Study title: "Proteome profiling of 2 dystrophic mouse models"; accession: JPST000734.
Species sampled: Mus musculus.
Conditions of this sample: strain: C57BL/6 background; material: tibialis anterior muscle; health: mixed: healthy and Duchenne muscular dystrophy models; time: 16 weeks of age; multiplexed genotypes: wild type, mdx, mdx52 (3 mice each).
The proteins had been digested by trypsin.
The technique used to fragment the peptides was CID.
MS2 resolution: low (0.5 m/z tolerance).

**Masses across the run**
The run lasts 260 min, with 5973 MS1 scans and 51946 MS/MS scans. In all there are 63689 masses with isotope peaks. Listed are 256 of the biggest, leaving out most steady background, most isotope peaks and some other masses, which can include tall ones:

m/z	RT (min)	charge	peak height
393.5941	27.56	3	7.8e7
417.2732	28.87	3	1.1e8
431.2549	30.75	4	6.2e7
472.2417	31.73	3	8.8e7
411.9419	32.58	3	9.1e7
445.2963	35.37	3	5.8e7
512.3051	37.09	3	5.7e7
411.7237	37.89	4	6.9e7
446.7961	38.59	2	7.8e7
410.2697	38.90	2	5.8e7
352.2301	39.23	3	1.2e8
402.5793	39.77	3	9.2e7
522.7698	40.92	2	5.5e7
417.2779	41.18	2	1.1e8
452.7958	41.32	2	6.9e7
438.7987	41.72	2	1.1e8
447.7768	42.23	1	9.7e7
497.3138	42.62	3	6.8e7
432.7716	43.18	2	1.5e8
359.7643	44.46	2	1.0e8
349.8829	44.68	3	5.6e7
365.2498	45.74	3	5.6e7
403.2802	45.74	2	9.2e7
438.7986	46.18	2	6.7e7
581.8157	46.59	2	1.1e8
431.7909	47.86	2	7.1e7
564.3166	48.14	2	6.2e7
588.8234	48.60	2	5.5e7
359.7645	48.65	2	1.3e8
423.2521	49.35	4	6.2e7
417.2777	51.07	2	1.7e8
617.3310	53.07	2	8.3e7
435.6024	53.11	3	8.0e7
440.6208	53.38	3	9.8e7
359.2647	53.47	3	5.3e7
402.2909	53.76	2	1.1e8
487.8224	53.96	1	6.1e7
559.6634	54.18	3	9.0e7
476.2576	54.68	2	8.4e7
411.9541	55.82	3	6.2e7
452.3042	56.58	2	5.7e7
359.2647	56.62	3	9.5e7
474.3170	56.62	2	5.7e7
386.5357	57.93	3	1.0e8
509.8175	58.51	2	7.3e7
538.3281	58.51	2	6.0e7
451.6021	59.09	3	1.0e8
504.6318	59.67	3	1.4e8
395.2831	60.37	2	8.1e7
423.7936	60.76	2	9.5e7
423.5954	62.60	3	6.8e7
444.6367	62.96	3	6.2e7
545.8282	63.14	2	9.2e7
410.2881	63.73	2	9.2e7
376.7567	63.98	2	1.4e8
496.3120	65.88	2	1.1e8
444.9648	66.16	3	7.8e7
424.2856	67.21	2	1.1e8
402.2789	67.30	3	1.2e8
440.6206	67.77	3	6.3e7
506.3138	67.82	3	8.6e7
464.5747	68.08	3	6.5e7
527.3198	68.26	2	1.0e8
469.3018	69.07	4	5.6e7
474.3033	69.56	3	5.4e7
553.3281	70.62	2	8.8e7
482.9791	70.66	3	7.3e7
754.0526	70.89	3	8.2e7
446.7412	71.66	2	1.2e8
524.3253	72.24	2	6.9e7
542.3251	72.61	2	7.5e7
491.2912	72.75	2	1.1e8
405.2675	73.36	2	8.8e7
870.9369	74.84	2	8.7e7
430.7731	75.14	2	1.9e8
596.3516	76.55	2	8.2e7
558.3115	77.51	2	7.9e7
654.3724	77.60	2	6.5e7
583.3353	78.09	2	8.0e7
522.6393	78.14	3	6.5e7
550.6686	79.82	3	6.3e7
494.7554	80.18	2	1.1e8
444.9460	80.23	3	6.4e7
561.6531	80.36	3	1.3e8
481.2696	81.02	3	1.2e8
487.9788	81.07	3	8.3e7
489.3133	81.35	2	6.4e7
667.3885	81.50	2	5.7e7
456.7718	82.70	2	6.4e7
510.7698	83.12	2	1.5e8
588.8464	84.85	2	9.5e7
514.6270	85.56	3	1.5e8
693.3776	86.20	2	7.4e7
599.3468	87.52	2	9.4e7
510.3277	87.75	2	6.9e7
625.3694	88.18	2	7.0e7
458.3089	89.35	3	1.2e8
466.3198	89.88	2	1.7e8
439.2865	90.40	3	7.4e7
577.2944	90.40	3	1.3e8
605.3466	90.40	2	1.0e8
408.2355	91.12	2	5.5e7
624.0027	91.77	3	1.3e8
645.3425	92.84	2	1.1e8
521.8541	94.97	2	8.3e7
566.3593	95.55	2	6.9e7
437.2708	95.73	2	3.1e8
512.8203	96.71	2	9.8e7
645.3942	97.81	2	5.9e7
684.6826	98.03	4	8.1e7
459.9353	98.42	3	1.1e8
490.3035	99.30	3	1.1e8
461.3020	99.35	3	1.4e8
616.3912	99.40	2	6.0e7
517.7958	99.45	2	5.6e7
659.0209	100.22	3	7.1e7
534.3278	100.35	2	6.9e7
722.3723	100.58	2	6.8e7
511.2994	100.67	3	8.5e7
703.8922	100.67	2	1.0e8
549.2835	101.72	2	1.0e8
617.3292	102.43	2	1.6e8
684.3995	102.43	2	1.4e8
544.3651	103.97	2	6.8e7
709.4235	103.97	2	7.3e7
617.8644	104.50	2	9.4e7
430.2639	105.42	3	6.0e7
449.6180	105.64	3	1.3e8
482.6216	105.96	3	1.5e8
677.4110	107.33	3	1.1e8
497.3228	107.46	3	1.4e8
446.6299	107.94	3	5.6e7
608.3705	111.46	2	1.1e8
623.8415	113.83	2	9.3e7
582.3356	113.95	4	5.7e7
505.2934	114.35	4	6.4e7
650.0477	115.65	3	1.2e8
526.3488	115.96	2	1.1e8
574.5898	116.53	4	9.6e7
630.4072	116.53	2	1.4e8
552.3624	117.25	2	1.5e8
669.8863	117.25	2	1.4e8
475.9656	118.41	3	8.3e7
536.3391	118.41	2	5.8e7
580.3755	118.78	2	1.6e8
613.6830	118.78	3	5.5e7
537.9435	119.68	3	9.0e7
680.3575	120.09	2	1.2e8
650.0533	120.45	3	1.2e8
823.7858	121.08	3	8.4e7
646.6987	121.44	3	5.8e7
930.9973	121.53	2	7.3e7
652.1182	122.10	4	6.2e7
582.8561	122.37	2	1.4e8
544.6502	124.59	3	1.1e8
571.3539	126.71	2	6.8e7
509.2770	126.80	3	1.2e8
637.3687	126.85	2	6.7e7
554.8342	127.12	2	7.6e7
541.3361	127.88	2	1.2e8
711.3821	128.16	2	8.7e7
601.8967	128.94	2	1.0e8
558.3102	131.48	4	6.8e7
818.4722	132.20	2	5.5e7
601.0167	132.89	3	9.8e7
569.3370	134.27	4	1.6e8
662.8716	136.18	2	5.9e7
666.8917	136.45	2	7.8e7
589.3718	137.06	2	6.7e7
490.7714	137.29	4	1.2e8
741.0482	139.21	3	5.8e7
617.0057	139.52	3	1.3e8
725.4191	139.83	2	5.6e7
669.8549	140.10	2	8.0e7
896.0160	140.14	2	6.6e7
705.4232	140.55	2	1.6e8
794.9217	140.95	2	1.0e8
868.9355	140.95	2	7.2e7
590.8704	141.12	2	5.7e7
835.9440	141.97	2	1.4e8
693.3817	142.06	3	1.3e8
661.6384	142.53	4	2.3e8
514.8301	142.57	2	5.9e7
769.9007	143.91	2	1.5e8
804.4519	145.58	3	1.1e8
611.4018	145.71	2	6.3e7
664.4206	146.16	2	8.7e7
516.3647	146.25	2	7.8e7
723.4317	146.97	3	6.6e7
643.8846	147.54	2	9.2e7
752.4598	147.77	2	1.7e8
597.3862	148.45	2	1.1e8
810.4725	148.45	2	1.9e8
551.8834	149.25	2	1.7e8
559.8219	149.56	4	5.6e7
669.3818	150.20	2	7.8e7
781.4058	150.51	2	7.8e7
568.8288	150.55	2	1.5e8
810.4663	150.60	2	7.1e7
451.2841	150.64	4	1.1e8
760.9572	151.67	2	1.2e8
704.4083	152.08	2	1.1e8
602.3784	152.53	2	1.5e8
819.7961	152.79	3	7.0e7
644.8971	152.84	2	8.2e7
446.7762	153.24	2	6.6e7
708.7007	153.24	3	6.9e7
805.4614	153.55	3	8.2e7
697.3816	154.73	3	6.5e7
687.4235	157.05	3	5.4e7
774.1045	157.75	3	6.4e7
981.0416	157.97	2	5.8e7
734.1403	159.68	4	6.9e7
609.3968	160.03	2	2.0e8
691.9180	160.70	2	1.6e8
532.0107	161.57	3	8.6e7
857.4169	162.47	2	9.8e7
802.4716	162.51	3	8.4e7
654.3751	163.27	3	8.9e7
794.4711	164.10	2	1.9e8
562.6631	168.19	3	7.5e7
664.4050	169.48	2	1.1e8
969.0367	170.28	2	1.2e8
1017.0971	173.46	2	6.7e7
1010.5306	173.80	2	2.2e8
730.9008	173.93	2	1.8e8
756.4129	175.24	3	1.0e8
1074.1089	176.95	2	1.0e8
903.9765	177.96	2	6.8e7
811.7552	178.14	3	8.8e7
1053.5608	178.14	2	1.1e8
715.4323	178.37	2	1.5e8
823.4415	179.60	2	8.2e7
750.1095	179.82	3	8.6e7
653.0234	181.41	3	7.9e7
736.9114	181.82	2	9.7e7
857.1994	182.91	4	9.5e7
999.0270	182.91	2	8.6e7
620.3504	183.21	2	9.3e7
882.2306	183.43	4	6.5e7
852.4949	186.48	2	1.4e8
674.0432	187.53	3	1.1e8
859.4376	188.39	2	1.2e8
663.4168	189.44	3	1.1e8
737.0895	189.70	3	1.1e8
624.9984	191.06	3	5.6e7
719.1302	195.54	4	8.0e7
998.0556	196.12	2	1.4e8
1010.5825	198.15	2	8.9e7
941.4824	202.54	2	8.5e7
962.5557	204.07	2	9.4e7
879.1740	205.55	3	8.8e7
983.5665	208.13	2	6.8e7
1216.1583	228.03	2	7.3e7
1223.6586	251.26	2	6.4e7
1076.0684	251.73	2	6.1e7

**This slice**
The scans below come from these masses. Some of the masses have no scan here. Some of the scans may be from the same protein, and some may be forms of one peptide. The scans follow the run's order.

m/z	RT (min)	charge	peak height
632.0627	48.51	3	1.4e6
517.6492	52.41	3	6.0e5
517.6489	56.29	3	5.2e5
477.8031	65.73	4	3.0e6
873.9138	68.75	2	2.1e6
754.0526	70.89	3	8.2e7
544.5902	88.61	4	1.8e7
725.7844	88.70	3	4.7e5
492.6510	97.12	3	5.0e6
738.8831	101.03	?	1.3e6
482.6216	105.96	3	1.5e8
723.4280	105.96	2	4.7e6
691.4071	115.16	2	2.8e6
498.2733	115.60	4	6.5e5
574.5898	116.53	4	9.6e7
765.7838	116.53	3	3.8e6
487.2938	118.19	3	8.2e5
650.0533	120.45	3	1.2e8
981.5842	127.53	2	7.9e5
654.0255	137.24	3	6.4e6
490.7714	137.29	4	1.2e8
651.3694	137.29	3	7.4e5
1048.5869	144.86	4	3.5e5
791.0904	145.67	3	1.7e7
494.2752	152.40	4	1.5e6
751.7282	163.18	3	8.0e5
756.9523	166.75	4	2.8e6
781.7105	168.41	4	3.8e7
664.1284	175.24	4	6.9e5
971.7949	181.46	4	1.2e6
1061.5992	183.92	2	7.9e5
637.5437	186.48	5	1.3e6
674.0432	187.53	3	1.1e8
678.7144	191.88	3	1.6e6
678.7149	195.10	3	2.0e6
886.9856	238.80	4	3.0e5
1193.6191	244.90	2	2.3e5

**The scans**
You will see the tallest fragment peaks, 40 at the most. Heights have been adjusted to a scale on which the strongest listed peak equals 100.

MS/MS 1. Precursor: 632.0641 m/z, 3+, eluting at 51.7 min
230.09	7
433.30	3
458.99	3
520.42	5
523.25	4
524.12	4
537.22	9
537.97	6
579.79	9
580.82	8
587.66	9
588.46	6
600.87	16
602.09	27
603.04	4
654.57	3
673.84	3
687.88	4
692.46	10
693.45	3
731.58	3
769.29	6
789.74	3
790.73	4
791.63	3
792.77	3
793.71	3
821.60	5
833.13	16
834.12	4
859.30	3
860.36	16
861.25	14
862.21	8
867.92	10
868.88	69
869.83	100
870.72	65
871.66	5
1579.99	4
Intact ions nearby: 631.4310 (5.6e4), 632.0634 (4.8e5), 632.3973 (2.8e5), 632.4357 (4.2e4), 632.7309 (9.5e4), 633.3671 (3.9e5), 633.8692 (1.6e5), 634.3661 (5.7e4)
Putative peptide: (tmt)-K(tmt)K(tmt)EEATSGK(tmt) (confidence 90%)
Matched peaks: 433.30 = y2, 520.42 = y3, 692.46 = y5, 821.60 = y6, 654.57 = y8(2+), 587.66 = b1, 537.22 = b3(2+), 602.09 = b4(2+), 687.88 = b6(2+), 731.58 = b7(2+), 693.45 = y5 M+1

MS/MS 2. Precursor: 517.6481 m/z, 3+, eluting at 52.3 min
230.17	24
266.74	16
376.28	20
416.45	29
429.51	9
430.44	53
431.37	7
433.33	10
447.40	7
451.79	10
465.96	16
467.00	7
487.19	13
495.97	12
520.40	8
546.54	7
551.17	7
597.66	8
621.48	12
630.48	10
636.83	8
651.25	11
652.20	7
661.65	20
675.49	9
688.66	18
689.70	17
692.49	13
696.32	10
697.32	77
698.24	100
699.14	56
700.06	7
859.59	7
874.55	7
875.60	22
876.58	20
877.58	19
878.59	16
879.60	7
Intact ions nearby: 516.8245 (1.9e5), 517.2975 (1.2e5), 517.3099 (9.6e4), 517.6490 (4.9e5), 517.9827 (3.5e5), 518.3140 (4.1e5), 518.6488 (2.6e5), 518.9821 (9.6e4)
Putative peptide: (tmt)-K(tmt)EE(me)ATSGK(tmt) (confidence 45%); alternatively (tmt)-K(tmt)E(me)EATSGK(tmt) (confidence 45%)
Matched peaks (best match): 376.28 = y1, 433.33 = y2, 520.40 = y3, 621.48 = y4, 692.49 = y5, 859.59 = b3, 430.44 = b3(2+), 465.96 = b4(2+), 688.66 = a2

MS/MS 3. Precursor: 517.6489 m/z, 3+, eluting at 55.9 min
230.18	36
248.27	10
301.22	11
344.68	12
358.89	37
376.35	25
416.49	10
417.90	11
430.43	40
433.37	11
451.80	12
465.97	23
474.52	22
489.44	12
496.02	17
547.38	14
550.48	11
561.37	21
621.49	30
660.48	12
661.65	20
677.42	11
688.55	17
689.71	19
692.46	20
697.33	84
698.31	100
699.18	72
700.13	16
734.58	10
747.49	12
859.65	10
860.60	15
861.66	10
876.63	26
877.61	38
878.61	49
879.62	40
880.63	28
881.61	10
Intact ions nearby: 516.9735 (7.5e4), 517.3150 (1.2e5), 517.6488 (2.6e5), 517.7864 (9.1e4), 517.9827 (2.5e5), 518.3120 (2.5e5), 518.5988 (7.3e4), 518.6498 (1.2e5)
Compared with scan 1, this peptide measures about 343.25 Da lighter. The peaks in common include that scan's y2 and y5. Shifted by that mass, divided by the ion's charge: that scan's b4(2+) to 430.43 (b3(2+) here).
Putative peptide: (tmt)-K(tmt)EE(me)ATSGK(tmt) (confidence 80%); alternatively (tmt)-K(tmt)E(me)EATSGK(tmt) (confidence 10%)
Matched peaks (best match): 376.35 = y1, 433.37 = y2, 621.49 = y4, 692.46 = y5, 358.89 = b2(2+), 859.65 = b3, 430.43 = b3(2+), 465.97 = b4(2+), 688.55 = a2

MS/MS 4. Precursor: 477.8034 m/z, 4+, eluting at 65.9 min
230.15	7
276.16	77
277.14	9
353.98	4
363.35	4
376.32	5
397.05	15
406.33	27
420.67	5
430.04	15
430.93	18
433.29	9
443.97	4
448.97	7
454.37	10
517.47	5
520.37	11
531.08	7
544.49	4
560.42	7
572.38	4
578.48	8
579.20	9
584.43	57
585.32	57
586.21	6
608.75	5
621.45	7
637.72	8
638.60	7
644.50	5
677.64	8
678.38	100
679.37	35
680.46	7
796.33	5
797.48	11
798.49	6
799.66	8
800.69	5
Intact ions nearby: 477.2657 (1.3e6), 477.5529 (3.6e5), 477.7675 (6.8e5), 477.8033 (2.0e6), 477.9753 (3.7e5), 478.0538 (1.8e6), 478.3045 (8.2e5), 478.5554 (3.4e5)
Putative peptide: (tmt)-K(tmt)K(tmt)E(me)EATSGK(tmt) (confidence 30%); alternatively (tmt)-K(tmt)K(tmt)EE(me)ATSGK(tmt) (confidence 10%)
Matched peaks (best match): 376.32 = y1, 433.29 = y2, 520.37 = y3, 621.45 = y4, 544.49 = b3(2+), 406.33 = b4(3+), 644.50 = b5(2+), 430.04 = b5(3+)

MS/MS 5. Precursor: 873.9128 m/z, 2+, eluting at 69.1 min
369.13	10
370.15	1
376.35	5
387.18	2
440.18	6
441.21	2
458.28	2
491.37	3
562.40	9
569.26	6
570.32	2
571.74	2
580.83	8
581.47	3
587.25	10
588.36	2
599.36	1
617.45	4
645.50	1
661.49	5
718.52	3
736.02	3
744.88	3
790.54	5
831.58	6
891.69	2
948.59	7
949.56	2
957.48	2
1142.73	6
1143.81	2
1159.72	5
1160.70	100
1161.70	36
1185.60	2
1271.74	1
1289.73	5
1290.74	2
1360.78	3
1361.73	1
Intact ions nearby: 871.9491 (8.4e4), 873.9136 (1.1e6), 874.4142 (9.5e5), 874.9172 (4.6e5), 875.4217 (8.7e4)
Putative peptide: EEQAEPDGTEVADK(tmt) (confidence 99%)
Matched peaks: 376.35 = y1, 491.37 = y2, 562.40 = y3, 661.49 = y4, 790.54 = y5, 948.59 = y7, 1160.70 = y9, 580.83 = y9(2+), 1289.73 = y10, 1360.78 = y11, 744.88 = y12(2+), 387.18 = b3, 458.28 = b4, 587.25 = b5, 957.48 = b9, 1185.60 = b11, 1142.73 = y9-H2O, 1271.74 = y10-H2O, 736.02 = y12-H2O(2+), 369.13 = b3-H2O, 440.18 = b4-H2O, 569.26 = b5-H2O, 588.36 = b5 M+1, 949.56 = y7 M+1, 1143.81 = y9-H2O M+1, 1161.70 = y9 M+1, 1290.74 = y10 M+1, 1361.73 = y11 M+1

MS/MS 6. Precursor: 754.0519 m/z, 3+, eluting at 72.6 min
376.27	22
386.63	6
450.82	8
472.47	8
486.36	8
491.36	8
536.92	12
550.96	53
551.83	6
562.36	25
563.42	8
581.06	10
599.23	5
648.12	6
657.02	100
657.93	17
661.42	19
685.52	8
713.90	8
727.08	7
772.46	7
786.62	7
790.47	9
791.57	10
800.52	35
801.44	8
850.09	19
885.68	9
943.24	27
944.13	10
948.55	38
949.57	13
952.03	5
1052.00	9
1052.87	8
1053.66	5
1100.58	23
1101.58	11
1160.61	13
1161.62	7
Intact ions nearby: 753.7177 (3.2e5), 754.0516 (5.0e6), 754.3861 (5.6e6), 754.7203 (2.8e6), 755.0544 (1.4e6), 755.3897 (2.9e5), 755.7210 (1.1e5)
Against scan 5, the neutral mass is about 513.32 Da heavier. Shared peaks include scan 5's y1, y2, y3, y4, y5, y7, y9 and y9(2+). Shifted by that mass: scan 5's b5 to 1100.58 (b7 here).
Putative peptide: (tmt)-QREEQAEPDGTEVADK(tmt) (confidence 99%)
Matched peaks: 376.27 = y1, 491.36 = y2, 562.36 = y3, 661.42 = y4, 790.47 = y5, 948.55 = y7, 1160.61 = y9, 581.06 = y9(2+), 952.03 = y15(2+), 386.63 = b4(2+), 450.82 = b5(2+), 1100.58 = b7, 550.96 = b7(2+), 599.23 = b8(2+), 657.02 = b9(2+), 685.52 = b10(2+), 800.52 = b12(2+), 850.09 = b13(2+), 885.68 = b14(2+), 727.08 = b11-H2O(2+), 791.57 = b12-H2O(2+), 486.36 = a2 or b6(2+), 943.24 = b15(2+) or y15-H2O(2+), 563.42 = y3 M+1, 949.57 = y7 M+1, 1101.58 = b7 M+1, 1161.62 = y9 M+1

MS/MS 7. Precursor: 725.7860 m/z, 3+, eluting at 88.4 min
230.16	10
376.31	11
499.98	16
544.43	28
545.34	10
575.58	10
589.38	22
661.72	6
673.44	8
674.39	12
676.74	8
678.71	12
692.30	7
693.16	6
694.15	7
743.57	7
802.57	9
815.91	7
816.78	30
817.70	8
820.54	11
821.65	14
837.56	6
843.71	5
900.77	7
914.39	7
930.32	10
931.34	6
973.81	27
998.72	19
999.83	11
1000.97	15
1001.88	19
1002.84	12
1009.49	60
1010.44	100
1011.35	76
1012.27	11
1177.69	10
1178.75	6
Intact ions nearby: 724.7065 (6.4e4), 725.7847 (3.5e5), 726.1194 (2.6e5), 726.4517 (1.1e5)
Putative peptide: (tmt)-SNNFQK(tmt)PK(tmt)PAK(tmt) (confidence 99%)
Matched peaks: 376.31 = y1, 544.43 = y3, 998.72 = y5, 499.98 = y5(2+), 678.71 = y6(2+), 930.32 = y10(2+), 692.30 = b4, 820.54 = b5, 1177.69 = b6, 589.38 = b6(2+), 816.78 = b8(2+), 900.77 = b10(2+), 674.39 = b4-H2O, 999.83 = y5 M+1, 1178.75 = b6 M+1

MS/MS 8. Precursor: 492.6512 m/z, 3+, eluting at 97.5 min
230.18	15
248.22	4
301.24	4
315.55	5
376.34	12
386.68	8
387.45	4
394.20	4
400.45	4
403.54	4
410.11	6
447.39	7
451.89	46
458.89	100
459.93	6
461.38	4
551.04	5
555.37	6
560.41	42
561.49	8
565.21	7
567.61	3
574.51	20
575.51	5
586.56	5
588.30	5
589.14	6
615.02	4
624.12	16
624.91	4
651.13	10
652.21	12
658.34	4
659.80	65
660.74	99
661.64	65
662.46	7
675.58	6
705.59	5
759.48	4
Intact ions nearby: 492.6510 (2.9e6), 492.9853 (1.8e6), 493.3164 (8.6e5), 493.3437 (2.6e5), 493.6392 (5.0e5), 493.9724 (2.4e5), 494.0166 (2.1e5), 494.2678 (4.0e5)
Putative peptide: (tmt)-AK(tmt)E(me)DLAK(tmt) (confidence 70%); alternatively (tmt)-AK(tmt)ED(me)LAK(tmt) (confidence 15%)
Matched peaks (best match): 376.34 = y1, 447.39 = y2, 560.41 = y3, 675.58 = y4, 301.24 = b1, 458.89 = b4(2+), 551.04 = b6(2+), 561.49 = y3 M+1

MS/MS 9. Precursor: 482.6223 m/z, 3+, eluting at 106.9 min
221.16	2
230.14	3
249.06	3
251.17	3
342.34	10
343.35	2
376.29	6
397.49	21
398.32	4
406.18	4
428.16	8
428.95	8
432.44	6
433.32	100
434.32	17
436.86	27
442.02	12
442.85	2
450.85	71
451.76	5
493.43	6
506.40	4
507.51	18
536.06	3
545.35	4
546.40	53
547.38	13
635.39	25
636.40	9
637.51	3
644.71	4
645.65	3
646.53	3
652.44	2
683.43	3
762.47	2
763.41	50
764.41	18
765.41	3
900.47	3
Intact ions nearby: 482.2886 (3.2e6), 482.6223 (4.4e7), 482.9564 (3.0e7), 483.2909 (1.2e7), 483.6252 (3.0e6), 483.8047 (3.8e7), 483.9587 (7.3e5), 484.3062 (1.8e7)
Putative peptide: (tmt)-LYEQHLGK(tmt) (confidence 99%)
Matched peaks: 376.29 = y1, 433.32 = y2, 546.40 = y3, 683.43 = y4, 342.34 = y4(2+), 406.18 = y5(2+), 506.40 = b2, 635.39 = b3, 763.41 = b4, 900.47 = b5, 450.85 = b5(2+), 507.51 = b6(2+), 442.02 = b5-H2O(2+), 434.32 = y2 M+1, 547.38 = y3 M+1, 636.40 = b3 M+1, 764.41 = b4 M+1

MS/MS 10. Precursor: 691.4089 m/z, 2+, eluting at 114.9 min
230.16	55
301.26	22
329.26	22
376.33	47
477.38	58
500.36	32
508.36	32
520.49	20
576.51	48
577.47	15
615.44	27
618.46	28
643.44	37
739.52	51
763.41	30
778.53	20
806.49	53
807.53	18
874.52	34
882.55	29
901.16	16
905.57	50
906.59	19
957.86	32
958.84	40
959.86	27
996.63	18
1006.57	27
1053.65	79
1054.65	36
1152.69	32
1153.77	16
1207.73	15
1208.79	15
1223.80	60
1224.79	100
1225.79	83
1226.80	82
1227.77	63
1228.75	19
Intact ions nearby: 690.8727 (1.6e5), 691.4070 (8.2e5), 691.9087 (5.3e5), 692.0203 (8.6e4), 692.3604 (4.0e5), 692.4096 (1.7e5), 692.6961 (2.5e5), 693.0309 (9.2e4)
Putative peptide: (tmt)-VGNE(me)YVTK(tmt) (confidence 90%)
Matched peaks: 376.33 = y1, 477.38 = y2, 576.51 = y3, 739.52 = y4, 882.55 = y5, 996.63 = y6, 1053.65 = y7, 329.26 = b1, 500.36 = b3, 643.44 = b4, 806.49 = b5, 905.57 = b6, 1006.57 = b7, 301.26 = a1, 615.44 = a4, 778.53 = a5, 577.47 = y3 M+1, 807.53 = b5 M+1, 906.59 = b6 M+1, 1054.65 = y7 M+1

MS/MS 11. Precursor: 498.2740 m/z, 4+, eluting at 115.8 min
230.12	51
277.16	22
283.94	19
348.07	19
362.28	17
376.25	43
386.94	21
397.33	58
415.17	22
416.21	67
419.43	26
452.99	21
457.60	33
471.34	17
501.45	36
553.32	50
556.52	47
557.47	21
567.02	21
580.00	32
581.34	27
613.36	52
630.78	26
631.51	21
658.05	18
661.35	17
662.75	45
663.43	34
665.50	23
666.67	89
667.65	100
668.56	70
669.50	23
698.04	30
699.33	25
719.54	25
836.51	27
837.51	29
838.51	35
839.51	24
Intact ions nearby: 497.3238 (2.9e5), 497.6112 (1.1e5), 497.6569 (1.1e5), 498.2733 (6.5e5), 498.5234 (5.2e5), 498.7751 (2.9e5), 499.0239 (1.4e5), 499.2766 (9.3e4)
Putative peptide: (tmt)-TP(ox)GAMEHE(me)LVLHQLR (confidence 30%); alternatively (tmt)-TPGAM(ox)EHE(me)LVLHQLR (confidence 5%)
Matched peaks (best match): 416.21 = y3, 553.32 = y4, 666.67 = y5, 580.00 = y9(2+), 501.45 = b3, 613.36 = b9(2+), 662.75 = b10(2+), 719.54 = b11(2+)

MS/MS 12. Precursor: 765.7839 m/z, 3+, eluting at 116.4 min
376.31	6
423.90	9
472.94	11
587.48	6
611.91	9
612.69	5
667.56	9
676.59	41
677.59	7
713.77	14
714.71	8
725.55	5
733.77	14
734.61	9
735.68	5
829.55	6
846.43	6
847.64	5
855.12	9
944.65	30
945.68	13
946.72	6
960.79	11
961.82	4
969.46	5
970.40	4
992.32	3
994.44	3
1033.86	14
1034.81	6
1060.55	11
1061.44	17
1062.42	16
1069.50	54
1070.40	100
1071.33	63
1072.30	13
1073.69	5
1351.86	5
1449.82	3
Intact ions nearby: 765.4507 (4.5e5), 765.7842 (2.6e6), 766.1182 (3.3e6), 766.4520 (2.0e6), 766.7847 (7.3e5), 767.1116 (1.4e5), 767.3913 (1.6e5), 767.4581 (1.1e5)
Putative peptide: (tmt)-K(tmt)LEDEC(cam)SELK(tmt)K(tmt) (confidence 99%)
Matched peaks: 376.31 = y1, 423.90 = y3(2+), 611.91 = y6(2+), 1351.86 = y7, 676.59 = y7(2+), 855.12 = y10(2+), 587.48 = b1, 829.55 = b3, 944.65 = b4, 472.94 = b4(2+), 1073.69 = b5, 1449.82 = b8, 960.79 = b10(2+), 667.56 = y7-H2O(2+), 733.77 = y2 or y8(2+), 945.68 = b4 M+1

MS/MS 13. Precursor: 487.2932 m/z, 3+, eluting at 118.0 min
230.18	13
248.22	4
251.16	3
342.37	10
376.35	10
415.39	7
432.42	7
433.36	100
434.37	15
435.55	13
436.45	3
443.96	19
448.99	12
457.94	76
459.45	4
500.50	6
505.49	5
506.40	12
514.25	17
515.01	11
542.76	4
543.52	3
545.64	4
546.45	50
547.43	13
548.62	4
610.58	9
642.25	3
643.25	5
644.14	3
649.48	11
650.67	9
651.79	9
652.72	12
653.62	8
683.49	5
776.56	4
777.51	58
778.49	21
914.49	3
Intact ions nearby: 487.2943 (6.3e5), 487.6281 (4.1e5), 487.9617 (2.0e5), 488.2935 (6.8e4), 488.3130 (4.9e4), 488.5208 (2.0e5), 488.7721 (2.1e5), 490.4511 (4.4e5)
Against scan 9, the neutral mass is about 14.01 Da heavier. Recurring here: that scan's b2, y1, y2, y3, y4 and y4(2+). Moved by the same mass, divided by the ion's charge: scan 9's b3 to 649.48, b4 to 777.51, b5 to 914.49, b5(2+) to 457.94, b6(2+) to 514.25.
Putative peptide: (tmt)-LYE(me)QHLGK(tmt) (confidence 90%)
Matched peaks: 376.35 = y1, 433.36 = y2, 546.45 = y3, 683.49 = y4, 342.37 = y4(2+), 506.40 = b2, 649.48 = b3, 777.51 = b4, 914.49 = b5, 457.94 = b5(2+), 514.25 = b6(2+), 415.39 = y2-H2O, 448.99 = b5-H2O(2+), 505.49 = b6-H2O(2+), 434.37 = y2 M+1, 547.43 = y3 M+1, 778.49 = b4 M+1

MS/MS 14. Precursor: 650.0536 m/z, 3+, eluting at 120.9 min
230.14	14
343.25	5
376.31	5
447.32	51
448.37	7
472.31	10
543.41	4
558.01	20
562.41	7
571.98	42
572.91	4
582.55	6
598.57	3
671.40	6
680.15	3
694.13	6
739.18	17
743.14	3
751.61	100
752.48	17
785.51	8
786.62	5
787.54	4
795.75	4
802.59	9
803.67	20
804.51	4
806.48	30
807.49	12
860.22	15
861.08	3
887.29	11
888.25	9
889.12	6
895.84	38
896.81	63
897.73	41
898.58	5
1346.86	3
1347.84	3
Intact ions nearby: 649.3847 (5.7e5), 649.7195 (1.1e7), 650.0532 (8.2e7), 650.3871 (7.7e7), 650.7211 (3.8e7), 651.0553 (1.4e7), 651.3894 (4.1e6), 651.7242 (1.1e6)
Putative peptide: (tmt)-IEAQNK(tmt)PFDAK(tmt) (confidence 99%)
Matched peaks: 376.31 = y1, 447.32 = y2, 562.41 = y3, 806.48 = y5, 582.55 = y6(2+), 739.18 = y9(2+), 803.67 = y10(2+), 343.25 = b1, 472.31 = b2, 543.41 = b3, 671.40 = b4, 785.51 = b5, 571.98 = b6(2+), 694.13 = b8(2+), 751.61 = b9(2+), 448.37 = y2 M+1, 786.62 = b5 M+1, 807.49 = y5 M+1

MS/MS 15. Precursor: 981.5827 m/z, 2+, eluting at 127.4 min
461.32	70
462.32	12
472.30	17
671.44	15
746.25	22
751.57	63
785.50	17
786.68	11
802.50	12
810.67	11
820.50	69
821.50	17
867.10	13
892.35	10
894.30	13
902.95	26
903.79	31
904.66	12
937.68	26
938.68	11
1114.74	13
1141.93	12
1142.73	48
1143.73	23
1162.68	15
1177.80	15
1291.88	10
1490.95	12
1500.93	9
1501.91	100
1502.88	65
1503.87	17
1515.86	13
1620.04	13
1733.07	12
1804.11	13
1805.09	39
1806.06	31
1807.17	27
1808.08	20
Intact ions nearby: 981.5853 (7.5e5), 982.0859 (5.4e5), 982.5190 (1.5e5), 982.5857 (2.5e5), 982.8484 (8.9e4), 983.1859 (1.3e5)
Putative peptide: no confident match

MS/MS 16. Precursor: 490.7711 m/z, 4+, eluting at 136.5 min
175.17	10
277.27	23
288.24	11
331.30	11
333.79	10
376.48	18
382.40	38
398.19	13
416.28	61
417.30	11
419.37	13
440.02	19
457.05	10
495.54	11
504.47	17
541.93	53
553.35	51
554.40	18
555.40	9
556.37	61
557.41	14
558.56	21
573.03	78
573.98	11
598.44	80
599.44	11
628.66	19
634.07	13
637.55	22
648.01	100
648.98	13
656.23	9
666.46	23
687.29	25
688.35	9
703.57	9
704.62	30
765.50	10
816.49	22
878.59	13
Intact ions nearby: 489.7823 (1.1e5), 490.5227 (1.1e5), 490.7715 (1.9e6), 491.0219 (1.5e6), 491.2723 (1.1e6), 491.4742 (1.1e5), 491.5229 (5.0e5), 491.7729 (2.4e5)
Putative peptide: (tmt)-TPGAMEHELVLHQLR (confidence 99%)
Matched peaks: 175.17 = y1, 288.24 = y2, 416.28 = y3, 553.35 = y4, 277.27 = y4(2+), 666.46 = y5, 333.79 = y5(2+), 765.50 = y6, 878.59 = y7, 440.02 = y7(2+), 504.47 = y8(2+), 573.03 = y9(2+), 382.40 = y9(3+), 637.55 = y10(2+), 331.30 = b1, 556.37 = b4, 687.29 = b5, 816.49 = b6, 541.93 = b8(2+), 598.44 = b9(2+), 648.01 = b10(2+), 704.62 = b11(2+), 417.30 = y3 M+1, 554.40 = y4 M+1, 557.41 = b4 M+1, 688.35 = b5 M+1

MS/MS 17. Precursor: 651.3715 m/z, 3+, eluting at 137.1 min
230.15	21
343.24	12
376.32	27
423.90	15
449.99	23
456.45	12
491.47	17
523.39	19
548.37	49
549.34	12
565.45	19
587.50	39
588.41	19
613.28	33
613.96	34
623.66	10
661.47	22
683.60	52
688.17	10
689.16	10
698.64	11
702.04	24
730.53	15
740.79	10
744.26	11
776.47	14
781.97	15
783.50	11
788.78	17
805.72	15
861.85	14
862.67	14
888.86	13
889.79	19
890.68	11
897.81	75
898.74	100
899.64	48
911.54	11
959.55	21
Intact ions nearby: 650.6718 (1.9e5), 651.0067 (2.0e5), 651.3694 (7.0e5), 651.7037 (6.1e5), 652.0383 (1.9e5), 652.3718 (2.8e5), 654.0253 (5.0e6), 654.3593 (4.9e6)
Relative to scan 12, this peptide measures about 343.24 Da lighter. The peaks in common include that scan's y1 and y3(2+). Moved by the same mass, divided by the ion's charge: scan 12's b5 to 730.53 (b4 here), y10(2+) to 683.60 (y7(2+) here).
Putative peptide: (tmt)-LEDE(me)C(cam)SELK(tmt)K(tmt) (confidence 85%)
Matched peaks: 376.32 = y1, 423.90 = y3(2+), 683.60 = y7(2+), 805.72 = y9(2+), 343.24 = b1, 587.50 = b3, 730.53 = b4, 959.55 = b6-H2O, 588.41 = b3 M+1

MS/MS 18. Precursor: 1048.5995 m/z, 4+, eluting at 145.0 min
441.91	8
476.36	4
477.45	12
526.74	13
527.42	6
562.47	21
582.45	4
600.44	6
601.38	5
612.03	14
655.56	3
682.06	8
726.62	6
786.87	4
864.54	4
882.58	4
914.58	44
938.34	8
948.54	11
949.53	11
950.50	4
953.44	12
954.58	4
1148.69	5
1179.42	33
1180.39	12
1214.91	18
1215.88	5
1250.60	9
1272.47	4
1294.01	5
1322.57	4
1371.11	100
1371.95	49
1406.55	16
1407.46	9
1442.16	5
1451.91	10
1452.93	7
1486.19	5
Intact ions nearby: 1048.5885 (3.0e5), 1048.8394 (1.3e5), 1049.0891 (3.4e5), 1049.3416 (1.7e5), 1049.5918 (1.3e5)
Putative peptide: (tmt)-LASVPAGGAVAVSAAPGSAAPAAGSAPAAAEEK(tmt)K(tmt)DEK(tmt) (confidence 90%)
Matched peaks: 1179.42 = y17(2+), 1214.91 = y18(2+), 1250.60 = y19(2+), 1294.01 = y20(2+), 1322.57 = y21(2+), 1371.11 = y22(2+), 914.58 = y22(3+), 1406.55 = y23(2+), 1442.16 = y24(2+), 600.44 = b4, 441.91 = b8(2+), 953.44 = b9, 477.45 = b9(2+), 562.47 = b11(2+), 612.03 = b12(2+), 1451.91 = b15, 582.45 = b4-H2O, 864.54 = b8-H2O, 954.58 = b9 M+1, 1452.93 = b15 M+1

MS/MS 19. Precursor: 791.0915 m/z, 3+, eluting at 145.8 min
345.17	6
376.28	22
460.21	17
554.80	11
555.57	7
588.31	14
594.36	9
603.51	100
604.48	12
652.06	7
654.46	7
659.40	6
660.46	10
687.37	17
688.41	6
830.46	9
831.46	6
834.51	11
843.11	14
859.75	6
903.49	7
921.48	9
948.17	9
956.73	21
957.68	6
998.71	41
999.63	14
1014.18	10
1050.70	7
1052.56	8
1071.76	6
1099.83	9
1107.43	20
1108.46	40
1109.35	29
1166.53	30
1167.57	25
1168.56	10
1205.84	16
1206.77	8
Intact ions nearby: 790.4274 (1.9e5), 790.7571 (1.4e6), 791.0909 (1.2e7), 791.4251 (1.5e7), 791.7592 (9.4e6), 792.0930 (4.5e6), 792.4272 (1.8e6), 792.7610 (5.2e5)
Putative peptide: (tmt)-DDQVFSMNPPK(tmt)YDK(tmt) (confidence 99%)
Matched peaks: 376.28 = y1, 654.46 = y3, 554.80 = y5(2+), 1205.84 = y6, 603.51 = y6(2+), 660.46 = y7(2+), 843.11 = y10(2+), 956.73 = y12(2+), 1014.18 = y13(2+), 345.17 = b1, 460.21 = b2, 588.31 = b3, 687.37 = b4, 921.48 = b6, 1052.56 = b7, 1166.53 = b8, 859.75 = b11(2+), 998.71 = b13(2+), 903.49 = b6-H2O, 659.40 = a4, 688.41 = b4 M+1, 1167.57 = b8 M+1, 1206.77 = y6 M+1

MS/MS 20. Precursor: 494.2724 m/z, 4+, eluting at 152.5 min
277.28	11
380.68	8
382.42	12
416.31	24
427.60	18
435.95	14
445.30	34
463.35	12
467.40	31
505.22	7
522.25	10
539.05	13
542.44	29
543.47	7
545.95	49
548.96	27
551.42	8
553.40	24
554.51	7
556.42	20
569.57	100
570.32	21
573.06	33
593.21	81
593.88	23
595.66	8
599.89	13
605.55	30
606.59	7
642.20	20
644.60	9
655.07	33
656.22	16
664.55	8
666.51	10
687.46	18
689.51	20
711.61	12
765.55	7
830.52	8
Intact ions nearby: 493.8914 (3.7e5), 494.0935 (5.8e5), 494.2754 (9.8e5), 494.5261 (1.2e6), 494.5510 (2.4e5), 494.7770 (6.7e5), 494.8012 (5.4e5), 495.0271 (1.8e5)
Against scan 16, this peptide measures about 14.01 Da heavier. Recurring here: scan 16's b5, y3, y4, y4(2+), y5, y6, y9(2+) and y9(3+). Moved by the same mass, divided by the ion's charge: scan 16's b6 to 830.52, b9(2+) to 605.55, b10(2+) to 655.07, b11(2+) to 711.61, y10(2+) to 644.60.
Putative peptide: (tmt)-TPGAME(me)HELVLHQLR (confidence 85%); alternatively (tmt)-TPGAMEHE(me)LVLHQLR (confidence 5%)
Matched peaks (best match): 416.31 = y3, 553.40 = y4, 277.28 = y4(2+), 666.51 = y5, 765.55 = y6, 573.06 = y9(2+), 382.42 = y9(3+), 644.60 = y10(2+), 556.42 = b4, 687.46 = b5, 830.52 = b6, 605.55 = b9(2+), 655.07 = b10(2+), 711.61 = b11(2+), 467.40 = b3-H2O, 548.96 = b8(2+) or y14(3+), 554.51 = y4 M+1

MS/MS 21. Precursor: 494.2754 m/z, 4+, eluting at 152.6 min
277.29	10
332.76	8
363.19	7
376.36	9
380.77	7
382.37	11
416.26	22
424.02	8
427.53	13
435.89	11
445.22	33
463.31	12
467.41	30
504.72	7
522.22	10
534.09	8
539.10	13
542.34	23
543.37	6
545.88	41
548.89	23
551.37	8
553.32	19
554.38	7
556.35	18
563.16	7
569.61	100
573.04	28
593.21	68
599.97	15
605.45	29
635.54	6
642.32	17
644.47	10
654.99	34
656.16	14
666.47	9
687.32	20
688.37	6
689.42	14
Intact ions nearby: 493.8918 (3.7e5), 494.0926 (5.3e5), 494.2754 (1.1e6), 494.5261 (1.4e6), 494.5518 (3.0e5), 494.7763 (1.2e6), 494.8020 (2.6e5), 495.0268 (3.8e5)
The same precursor as scan 20 and at about the same time. The peaks in common include scan 20's b9(2+), b10(2+), y3, y4, y4(2+), y5, y9(2+) and y10(2+).
Putative peptide: (tmt)-TPGAME(me)HELVLHQLR (confidence 65%); alternatively (tmt)-TPGAMEHE(me)LVLHQLR (confidence 20%)
Matched peaks (best match): 416.26 = y3, 553.32 = y4, 277.29 = y4(2+), 666.47 = y5, 573.04 = y9(2+), 644.47 = y10(2+), 556.35 = b4, 687.32 = b5, 605.45 = b9(2+), 654.99 = b10(2+), 635.54 = y10-H2O(2+), 548.89 = b8(2+) or y14(3+), 554.38 = y4 M+1, 688.37 = b5 M+1

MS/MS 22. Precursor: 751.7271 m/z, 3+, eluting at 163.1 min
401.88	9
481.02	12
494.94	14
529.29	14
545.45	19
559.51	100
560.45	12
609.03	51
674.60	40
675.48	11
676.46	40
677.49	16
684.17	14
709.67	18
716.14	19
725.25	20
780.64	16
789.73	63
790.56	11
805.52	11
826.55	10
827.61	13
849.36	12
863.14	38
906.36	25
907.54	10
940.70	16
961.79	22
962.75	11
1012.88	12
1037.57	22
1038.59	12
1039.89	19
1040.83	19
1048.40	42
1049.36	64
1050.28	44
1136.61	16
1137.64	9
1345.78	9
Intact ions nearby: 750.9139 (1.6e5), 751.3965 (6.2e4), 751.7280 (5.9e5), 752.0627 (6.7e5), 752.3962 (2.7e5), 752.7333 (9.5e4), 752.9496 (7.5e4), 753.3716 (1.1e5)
Putative peptide: (tmt)-TNK(tmt)WEVMTEFPQER (confidence 99%)
Matched peaks: 529.29 = y4, 676.46 = y5, 805.52 = y6, 906.36 = y7, 1037.57 = y8, 1136.61 = y9, 401.88 = b3(2+), 494.94 = b4(2+), 559.51 = b5(2+), 609.03 = b6(2+), 674.60 = b7(2+), 725.25 = b8(2+), 789.73 = b9(2+), 863.14 = b10(2+), 1039.89 = b13(2+), 716.14 = b8-H2O(2+), 780.64 = b9-H2O(2+), 677.49 = y5 M+1, 907.54 = y7 M+1, 1038.59 = y8 M+1, 1137.64 = y9 M+1

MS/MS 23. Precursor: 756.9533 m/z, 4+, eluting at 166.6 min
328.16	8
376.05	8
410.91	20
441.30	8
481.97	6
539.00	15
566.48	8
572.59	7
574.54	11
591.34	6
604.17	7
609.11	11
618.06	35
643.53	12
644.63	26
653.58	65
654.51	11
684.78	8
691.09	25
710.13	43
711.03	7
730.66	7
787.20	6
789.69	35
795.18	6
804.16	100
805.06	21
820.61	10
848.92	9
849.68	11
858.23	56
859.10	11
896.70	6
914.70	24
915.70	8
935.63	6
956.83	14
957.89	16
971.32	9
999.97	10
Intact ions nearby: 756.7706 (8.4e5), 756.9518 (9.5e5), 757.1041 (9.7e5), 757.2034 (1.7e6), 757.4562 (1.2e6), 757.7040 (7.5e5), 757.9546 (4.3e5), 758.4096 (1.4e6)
Putative peptide: (tmt)-YK(tmt)VLNASAIPEGQFIDSK(tmt)K(tmt) (confidence 99%)
Matched peaks: 820.61 = y3, 410.91 = y3(2+), 935.63 = y4, 691.09 = y8(2+), 804.16 = y10(2+), 849.68 = b3, 481.97 = b4(2+), 539.00 = b5(2+), 574.54 = b6(2+), 618.06 = b7(2+), 653.58 = b8(2+), 710.13 = b9(2+), 795.18 = y10-H2O(2+)

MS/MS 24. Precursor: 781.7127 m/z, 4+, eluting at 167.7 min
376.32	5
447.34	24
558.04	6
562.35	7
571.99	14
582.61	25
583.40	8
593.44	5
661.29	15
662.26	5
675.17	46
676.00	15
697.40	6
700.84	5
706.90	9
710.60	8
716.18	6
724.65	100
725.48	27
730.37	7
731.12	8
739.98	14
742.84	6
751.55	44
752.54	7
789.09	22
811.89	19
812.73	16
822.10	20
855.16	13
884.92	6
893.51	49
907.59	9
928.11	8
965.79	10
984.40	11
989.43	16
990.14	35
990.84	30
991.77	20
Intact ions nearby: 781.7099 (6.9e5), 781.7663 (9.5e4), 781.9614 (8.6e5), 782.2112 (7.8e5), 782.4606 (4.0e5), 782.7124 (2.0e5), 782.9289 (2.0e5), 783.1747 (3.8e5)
Putative peptide: not identified

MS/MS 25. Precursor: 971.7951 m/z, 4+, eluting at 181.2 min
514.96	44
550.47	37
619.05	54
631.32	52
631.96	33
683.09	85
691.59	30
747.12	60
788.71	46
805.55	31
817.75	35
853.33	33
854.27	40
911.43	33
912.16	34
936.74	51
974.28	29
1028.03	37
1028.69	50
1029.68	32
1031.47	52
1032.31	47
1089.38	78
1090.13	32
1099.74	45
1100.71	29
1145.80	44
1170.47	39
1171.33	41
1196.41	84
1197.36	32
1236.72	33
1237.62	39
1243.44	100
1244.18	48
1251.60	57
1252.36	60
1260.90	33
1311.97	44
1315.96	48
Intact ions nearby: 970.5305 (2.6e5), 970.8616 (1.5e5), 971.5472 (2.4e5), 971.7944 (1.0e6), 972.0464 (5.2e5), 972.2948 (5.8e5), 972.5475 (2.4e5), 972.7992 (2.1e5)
Putative peptide: (tmt)-K(tmt)ALQEAHQQTLDDLQAEEDK(tmt)VNTLTK(tmt) via the M+1 peak (confidence 55%); alternatively (tmt)-K(tmt)ALQEAHQQTLDDLQ(deam)AEEDK(tmt)VNTLTK(tmt) (confidence 15%); alternatively (tmt)-K(tmt)ALQEAHQQ(deam)TLDDLQAEEDK(tmt)VNTLTK(tmt) (confidence 10%)
Matched peaks (best match): 691.59 = y4, 805.55 = y5, 974.28 = y13(2+), 1031.47 = y14(2+), 1089.38 = y15(2+), 1145.80 = y16(2+), 1196.41 = y17(2+), 1028.69 = b5, 514.96 = b5(2+), 550.47 = b6(2+), 1236.72 = b7, 619.05 = b7(2+), 683.09 = b8(2+), 747.12 = b9(2+), 854.27 = b11(2+), 1311.97 = b19(2+), 1099.74 = b6 or y25(3+), 1029.68 = b5 M+1

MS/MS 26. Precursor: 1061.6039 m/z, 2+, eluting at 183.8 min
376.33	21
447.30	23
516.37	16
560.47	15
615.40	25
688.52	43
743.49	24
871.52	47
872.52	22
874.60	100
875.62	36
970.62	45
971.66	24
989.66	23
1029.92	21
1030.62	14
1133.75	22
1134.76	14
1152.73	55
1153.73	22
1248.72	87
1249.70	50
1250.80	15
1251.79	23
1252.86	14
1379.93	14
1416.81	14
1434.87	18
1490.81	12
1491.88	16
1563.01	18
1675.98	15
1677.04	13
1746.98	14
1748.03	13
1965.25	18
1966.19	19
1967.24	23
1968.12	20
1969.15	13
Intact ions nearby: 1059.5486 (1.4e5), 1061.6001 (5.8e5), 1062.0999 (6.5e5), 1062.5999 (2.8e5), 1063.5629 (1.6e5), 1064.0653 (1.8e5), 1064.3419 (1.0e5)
Putative peptide: (tmt)-GQTVQQVYN(deam)SVGALAK(tmt) (confidence 99%)
Matched peaks: 376.33 = y1, 447.30 = y2, 560.47 = y3, 688.52 = y5, 874.60 = y7, 989.66 = y8, 1152.73 = y9, 1251.79 = y10, 1379.93 = y11, 516.37 = b3, 615.40 = b4, 743.49 = b5, 871.52 = b6, 970.62 = b7, 1133.75 = b8, 1248.72 = b9, 1434.87 = b11, 1491.88 = b12, 1675.98 = b14, 1746.98 = b15, 1490.81 = y12-NH3, 1416.81 = b11-H2O, 872.52 = b6 M+1, 875.62 = y7 M+1, 1134.76 = b8 M+1, 1153.73 = y9 M+1, 1249.70 = b9 M+1, 1252.86 = y10 M+1, 1677.04 = b14 M+1, 1748.03 = b15 M+1

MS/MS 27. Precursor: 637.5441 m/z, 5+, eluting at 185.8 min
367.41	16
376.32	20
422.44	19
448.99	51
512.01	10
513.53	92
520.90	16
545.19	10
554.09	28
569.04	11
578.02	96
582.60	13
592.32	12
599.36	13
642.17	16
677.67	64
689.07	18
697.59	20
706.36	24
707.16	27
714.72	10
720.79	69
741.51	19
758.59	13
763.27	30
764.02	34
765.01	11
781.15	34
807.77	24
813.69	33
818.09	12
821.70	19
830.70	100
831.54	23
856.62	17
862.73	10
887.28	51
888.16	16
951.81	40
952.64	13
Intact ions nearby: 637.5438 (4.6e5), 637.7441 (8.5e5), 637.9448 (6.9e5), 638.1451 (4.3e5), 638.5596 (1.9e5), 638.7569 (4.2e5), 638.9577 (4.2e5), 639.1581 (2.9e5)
Putative peptide: (tmt)-LQQFFN(deam)HHMFVLEQEEYK(tmt)K(tmt) (confidence 75%); alternatively (tmt)-LQQ(deam)FFNHHMFVLEQEEYK(tmt)K(tmt) (confidence 5%); alternatively (tmt)-LQ(deam)QFFNHHMFVLEQEEYK(tmt)K(tmt) (confidence 5%)
Matched peaks (best match): 376.32 = y1, 367.41 = y2(2+), 448.99 = y3(2+), 513.53 = y4(2+), 578.02 = y5(2+), 706.36 = y7(2+), 813.69 = y15(3+), 862.73 = y16(3+), 599.36 = b3, 781.15 = b10(2+), 830.70 = b11(2+), 887.28 = b12(2+), 677.67 = b14(3+), 642.17 = b8(2+) or y6(2+), 951.81 = y11(2+) or b13(2+)

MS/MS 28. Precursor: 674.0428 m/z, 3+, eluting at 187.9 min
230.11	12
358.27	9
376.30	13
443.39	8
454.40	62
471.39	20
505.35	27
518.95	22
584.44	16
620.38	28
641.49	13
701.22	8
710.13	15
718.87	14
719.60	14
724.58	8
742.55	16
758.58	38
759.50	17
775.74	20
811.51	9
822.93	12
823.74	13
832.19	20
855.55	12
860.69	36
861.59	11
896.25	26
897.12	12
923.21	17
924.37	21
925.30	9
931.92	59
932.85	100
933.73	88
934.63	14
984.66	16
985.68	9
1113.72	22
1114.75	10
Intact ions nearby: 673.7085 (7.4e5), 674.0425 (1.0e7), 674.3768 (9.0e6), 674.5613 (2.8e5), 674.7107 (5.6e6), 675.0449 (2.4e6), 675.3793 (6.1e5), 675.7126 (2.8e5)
Putative peptide: (tmt)-AGLLGTLEEMRDEK(tmt) (confidence 99%)
Matched peaks: 376.30 = y1, 505.35 = y2, 620.38 = y3, 454.40 = y5(2+), 518.95 = y6(2+), 718.87 = y10(2+), 775.74 = y11(2+), 832.19 = y12(2+), 860.69 = y13(2+), 358.27 = b2, 471.39 = b3, 584.44 = b4, 641.49 = b5, 742.55 = b6, 855.55 = b7, 984.66 = b8, 1113.72 = b9, 701.22 = b11(2+), 758.58 = b12(2+), 710.13 = y10-H2O(2+), 724.58 = b6-H2O, 443.39 = a3, 822.93 = b13(2+) or y12-H2O(2+), 985.68 = b8 M+1, 1114.75 = b9 M+1

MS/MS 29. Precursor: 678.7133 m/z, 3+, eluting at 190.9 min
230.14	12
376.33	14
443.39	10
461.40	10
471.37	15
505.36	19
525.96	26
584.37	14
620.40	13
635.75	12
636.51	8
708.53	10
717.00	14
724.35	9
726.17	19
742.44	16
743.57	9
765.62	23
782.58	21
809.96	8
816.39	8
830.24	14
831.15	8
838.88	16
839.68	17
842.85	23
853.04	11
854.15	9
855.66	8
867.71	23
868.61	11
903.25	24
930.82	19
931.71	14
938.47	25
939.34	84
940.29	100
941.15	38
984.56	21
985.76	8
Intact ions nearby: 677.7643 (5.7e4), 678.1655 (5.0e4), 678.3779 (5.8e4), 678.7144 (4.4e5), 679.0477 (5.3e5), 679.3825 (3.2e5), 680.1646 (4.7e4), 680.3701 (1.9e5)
Putative peptide: (tmt)-AGLLGTLEE(me)MRDEK(tmt) (confidence 45%); alternatively (tmt)-AGLLGTLEEMR(me)DEK(tmt) (confidence 30%); alternatively (tmt)-AGLLGTLEEMRD(me)EK(tmt) (confidence 10%)
Matched peaks (best match): 376.33 = y1, 505.36 = y2, 620.40 = y3, 525.96 = y6(2+), 726.17 = y10(2+), 782.58 = y11(2+), 838.88 = y12(2+), 867.71 = y13(2+), 471.37 = b3, 584.37 = b4, 742.44 = b6, 855.66 = b7, 984.56 = b8, 765.62 = b12(2+), 443.39 = a3, 830.24 = b13(2+) or y12-H2O(2+), 743.57 = b6 M+1, 985.76 = b8 M+1

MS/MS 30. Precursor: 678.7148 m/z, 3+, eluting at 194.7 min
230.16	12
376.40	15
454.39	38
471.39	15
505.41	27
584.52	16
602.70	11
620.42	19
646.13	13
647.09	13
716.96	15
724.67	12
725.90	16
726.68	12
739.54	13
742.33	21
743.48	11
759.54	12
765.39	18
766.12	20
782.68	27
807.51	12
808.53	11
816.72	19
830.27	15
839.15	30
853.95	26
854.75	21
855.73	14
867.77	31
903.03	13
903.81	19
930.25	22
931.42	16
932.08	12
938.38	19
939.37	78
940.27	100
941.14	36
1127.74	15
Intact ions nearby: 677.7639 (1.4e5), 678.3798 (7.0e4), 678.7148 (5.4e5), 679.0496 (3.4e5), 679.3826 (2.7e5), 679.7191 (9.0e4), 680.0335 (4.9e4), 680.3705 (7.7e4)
Putative peptide: (tmt)-AGLLGTLE(me)EMRDEK(tmt) (confidence 45%); alternatively (tmt)-AGLLGTLEE(me)MRDEK(tmt) (confidence 45%)
Matched peaks (best match): 376.40 = y1, 505.41 = y2, 620.42 = y3, 454.39 = y5(2+), 647.09 = y8(2+), 725.90 = y10(2+), 782.68 = y11(2+), 839.15 = y12(2+), 867.77 = y13(2+), 471.39 = b3, 584.52 = b4, 1127.74 = b9, 765.39 = b12(2+), 759.54 = y4-NH3, 716.96 = y10-H2O(2+), 830.27 = b13(2+) or y12-H2O(2+)

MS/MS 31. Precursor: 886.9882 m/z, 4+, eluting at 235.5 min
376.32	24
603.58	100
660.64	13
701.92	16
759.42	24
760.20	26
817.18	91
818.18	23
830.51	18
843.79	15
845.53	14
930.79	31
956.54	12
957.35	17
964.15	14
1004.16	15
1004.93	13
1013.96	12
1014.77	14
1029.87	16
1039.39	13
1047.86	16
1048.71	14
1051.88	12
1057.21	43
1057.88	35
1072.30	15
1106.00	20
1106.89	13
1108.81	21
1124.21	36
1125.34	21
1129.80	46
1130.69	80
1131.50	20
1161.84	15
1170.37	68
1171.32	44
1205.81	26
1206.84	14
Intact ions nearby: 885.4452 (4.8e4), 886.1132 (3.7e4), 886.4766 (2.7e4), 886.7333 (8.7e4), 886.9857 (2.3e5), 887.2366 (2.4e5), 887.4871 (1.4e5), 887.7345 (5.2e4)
Putative peptide: (tmt)-TEGGATVTVK(tmt)DDQVFSMNPPK(tmt)YDK(tmt) via the M+1 peak (confidence 90%)
Matched peaks: 376.32 = y1, 1108.81 = y5, 1205.81 = y6, 603.58 = y6(2+), 660.64 = y7(2+), 956.54 = y12(2+), 1013.96 = y13(2+), 845.53 = b7, 701.92 = b10(2+), 759.42 = b11(2+), 817.18 = b12(2+), 930.79 = b14(2+), 1004.16 = b15(2+), 1047.86 = b16(2+), 1170.37 = b18(2+), 1057.21 = b23(3+), 1206.84 = y6 M+1

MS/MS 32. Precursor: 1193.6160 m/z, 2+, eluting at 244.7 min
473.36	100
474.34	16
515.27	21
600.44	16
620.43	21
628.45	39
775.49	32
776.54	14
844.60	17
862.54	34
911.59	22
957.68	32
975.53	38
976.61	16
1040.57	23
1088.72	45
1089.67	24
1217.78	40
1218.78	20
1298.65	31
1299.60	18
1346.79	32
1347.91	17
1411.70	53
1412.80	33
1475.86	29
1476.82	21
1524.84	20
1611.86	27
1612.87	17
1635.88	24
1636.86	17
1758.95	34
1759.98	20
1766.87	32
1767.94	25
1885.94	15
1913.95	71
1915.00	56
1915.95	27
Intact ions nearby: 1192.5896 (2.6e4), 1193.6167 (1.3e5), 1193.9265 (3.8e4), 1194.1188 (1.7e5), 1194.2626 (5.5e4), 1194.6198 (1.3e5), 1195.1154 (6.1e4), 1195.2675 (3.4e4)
Putative peptide: (tmt)-PMGIFSILEEEC(cam)MFPK(tmt) (confidence 99%)
Matched peaks: 473.36 = y2, 620.43 = y3, 911.59 = y5, 1040.57 = y6, 1298.65 = y8, 1411.70 = y9, 1524.84 = y10, 1611.86 = y11, 1758.95 = y12, 515.27 = b3, 628.45 = b4, 775.49 = b5, 862.54 = b6, 975.53 = b7, 1088.72 = b8, 1217.78 = b9, 1346.79 = b10, 1475.86 = b11, 1635.88 = b12, 1766.87 = b13, 1913.95 = b14, 844.60 = b6-H2O, 957.68 = b7-H2O, 600.44 = a4, 1885.94 = a14, 474.34 = y2 M+1, 776.54 = b5 M+1, 976.61 = b7 M+1, 1089.67 = b8 M+1, 1218.78 = b9 M+1, 1299.60 = y8 M+1, 1347.91 = b10 M+1, 1412.80 = y9 M+1, 1476.82 = b11 M+1, 1612.87 = y11 M+1, 1636.86 = b12 M+1, 1759.98 = y12 M+1, 1767.94 = b13 M+1, 1915.00 = b14 M+1

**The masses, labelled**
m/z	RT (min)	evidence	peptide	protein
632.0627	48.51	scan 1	(tmt)-K(tmt)K(tmt)EEATSGK(tmt)	Myh4 (or a close relative)
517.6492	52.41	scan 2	(tmt)-K(tmt)EE(me)ATSGK(tmt) (site uncertain)	Myh4 (or a close relative)
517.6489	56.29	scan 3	(tmt)-K(tmt)EE(me)ATSGK(tmt) (site uncertain)	Myh4 (or a close relative)
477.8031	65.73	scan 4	(tmt)-K(tmt)K(tmt)E(me)EATSGK(tmt) (only a guess)	Myh4 (or a close relative), if the peptide is right
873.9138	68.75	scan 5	EEQAEPDGTEVADK(tmt)	Myh4 (or a close relative)
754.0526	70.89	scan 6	(tmt)-QREEQAEPDGTEVADK(tmt)	Myh4 (or a close relative)
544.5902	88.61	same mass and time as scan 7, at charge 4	(tmt)-SNNFQK(tmt)PK(tmt)PAK(tmt)	Myh4 (or a close relative)
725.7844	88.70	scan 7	(tmt)-SNNFQK(tmt)PK(tmt)PAK(tmt)	Myh4 (or a close relative)
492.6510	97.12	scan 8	(tmt)-AK(tmt)E(me)DLAK(tmt) (site uncertain)	Myh4 (or a close relative)
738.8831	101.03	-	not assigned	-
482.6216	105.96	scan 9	(tmt)-LYEQHLGK(tmt)	Myh4 (or a close relative)
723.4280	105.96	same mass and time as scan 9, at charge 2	(tmt)-LYEQHLGK(tmt)	Myh4 (or a close relative)
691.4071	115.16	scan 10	(tmt)-VGNE(me)YVTK(tmt)	Myh4 (or a close relative)
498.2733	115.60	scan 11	(tmt)-TP(ox)GAMEHE(me)LVLHQLR (only a guess)	Myh4 (or a close relative), if the peptide is right
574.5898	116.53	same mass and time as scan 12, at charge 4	(tmt)-K(tmt)LEDEC(cam)SELK(tmt)K(tmt)	Myh4 (or a close relative)
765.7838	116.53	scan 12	(tmt)-K(tmt)LEDEC(cam)SELK(tmt)K(tmt)	Myh4 (or a close relative)
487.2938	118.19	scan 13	(tmt)-LYE(me)QHLGK(tmt)	Myh4 (or a close relative)
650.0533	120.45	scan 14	(tmt)-IEAQNK(tmt)PFDAK(tmt)	Myh4 (or a close relative)
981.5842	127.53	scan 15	not assigned	-
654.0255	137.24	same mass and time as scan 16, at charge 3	(tmt)-TPGAMEHELVLHQLR	Myh4 (or a close relative)
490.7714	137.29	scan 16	(tmt)-TPGAMEHELVLHQLR	Myh4 (or a close relative)
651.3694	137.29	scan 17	(tmt)-LEDE(me)C(cam)SELK(tmt)K(tmt)	Myh4 (or a close relative)
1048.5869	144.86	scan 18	(tmt)-LASVPAGGAVAVSAAPGSAAPAAGSAPAAAEEK(tmt)K(tmt)DEK(tmt)	Rplp2
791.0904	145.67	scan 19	(tmt)-DDQVFSMNPPK(tmt)YDK(tmt)	Myh4
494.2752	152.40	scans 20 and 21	(tmt)-TPGAME(me)HELVLHQLR (site uncertain)	Myh4 (or a close relative)
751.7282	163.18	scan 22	(tmt)-TNK(tmt)WEVMTEFPQER	Klhl41
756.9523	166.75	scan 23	(tmt)-YK(tmt)VLNASAIPEGQFIDSK(tmt)K(tmt)	Myh4 (or a close relative)
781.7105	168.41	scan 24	not assigned	-
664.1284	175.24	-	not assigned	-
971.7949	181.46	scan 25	(tmt)-K(tmt)ALQEAHQQTLDDLQAEEDK(tmt)VNTLTK(tmt) via the M+1 peak (modification uncertain)	Myh4 (or a close relative)
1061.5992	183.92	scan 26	(tmt)-GQTVQQVYN(deam)SVGALAK(tmt)	Myh4 (or a close relative)
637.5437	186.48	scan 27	(tmt)-LQQFFN(deam)HHMFVLEQEEYK(tmt)K(tmt) (site uncertain)	Myh4 (or a close relative)
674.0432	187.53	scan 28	(tmt)-AGLLGTLEEMRDEK(tmt)	Myh4
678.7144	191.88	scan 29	(tmt)-AGLLGTLEE(me)MRDEK(tmt) (site uncertain)	Myh4
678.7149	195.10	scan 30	(tmt)-AGLLGTLE(me)EMRDEK(tmt) (site uncertain)	Myh4
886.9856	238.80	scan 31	(tmt)-TEGGATVTVK(tmt)DDQVFSMNPPK(tmt)YDK(tmt) via the M+1 peak	Myh4
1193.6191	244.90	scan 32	(tmt)-PMGIFSILEEEC(cam)MFPK(tmt)	Myh4 (or a close relative)

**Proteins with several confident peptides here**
- Scans 1, 2, 3, 5, 6, 7, 8, 9, 10, 12, 13, 14, 16, 17, 19, 20, 21, 23, 25, 26, 27, 28, 29, 30, 31 and 32: 20 peptides of Myosin-4 (Myh4, Q5SX39). These scans cover residues 25-35, 64-87, 206-214, 371-386, 409-432, 488-506, 530-545, 555-573, 684-698, 726-744, 771-784, 863-869, 946-956 and 1001-1026 of its 1939 residues. 17 of the peptides could also come from a close relative. Scans 4 and 11 may belong here too.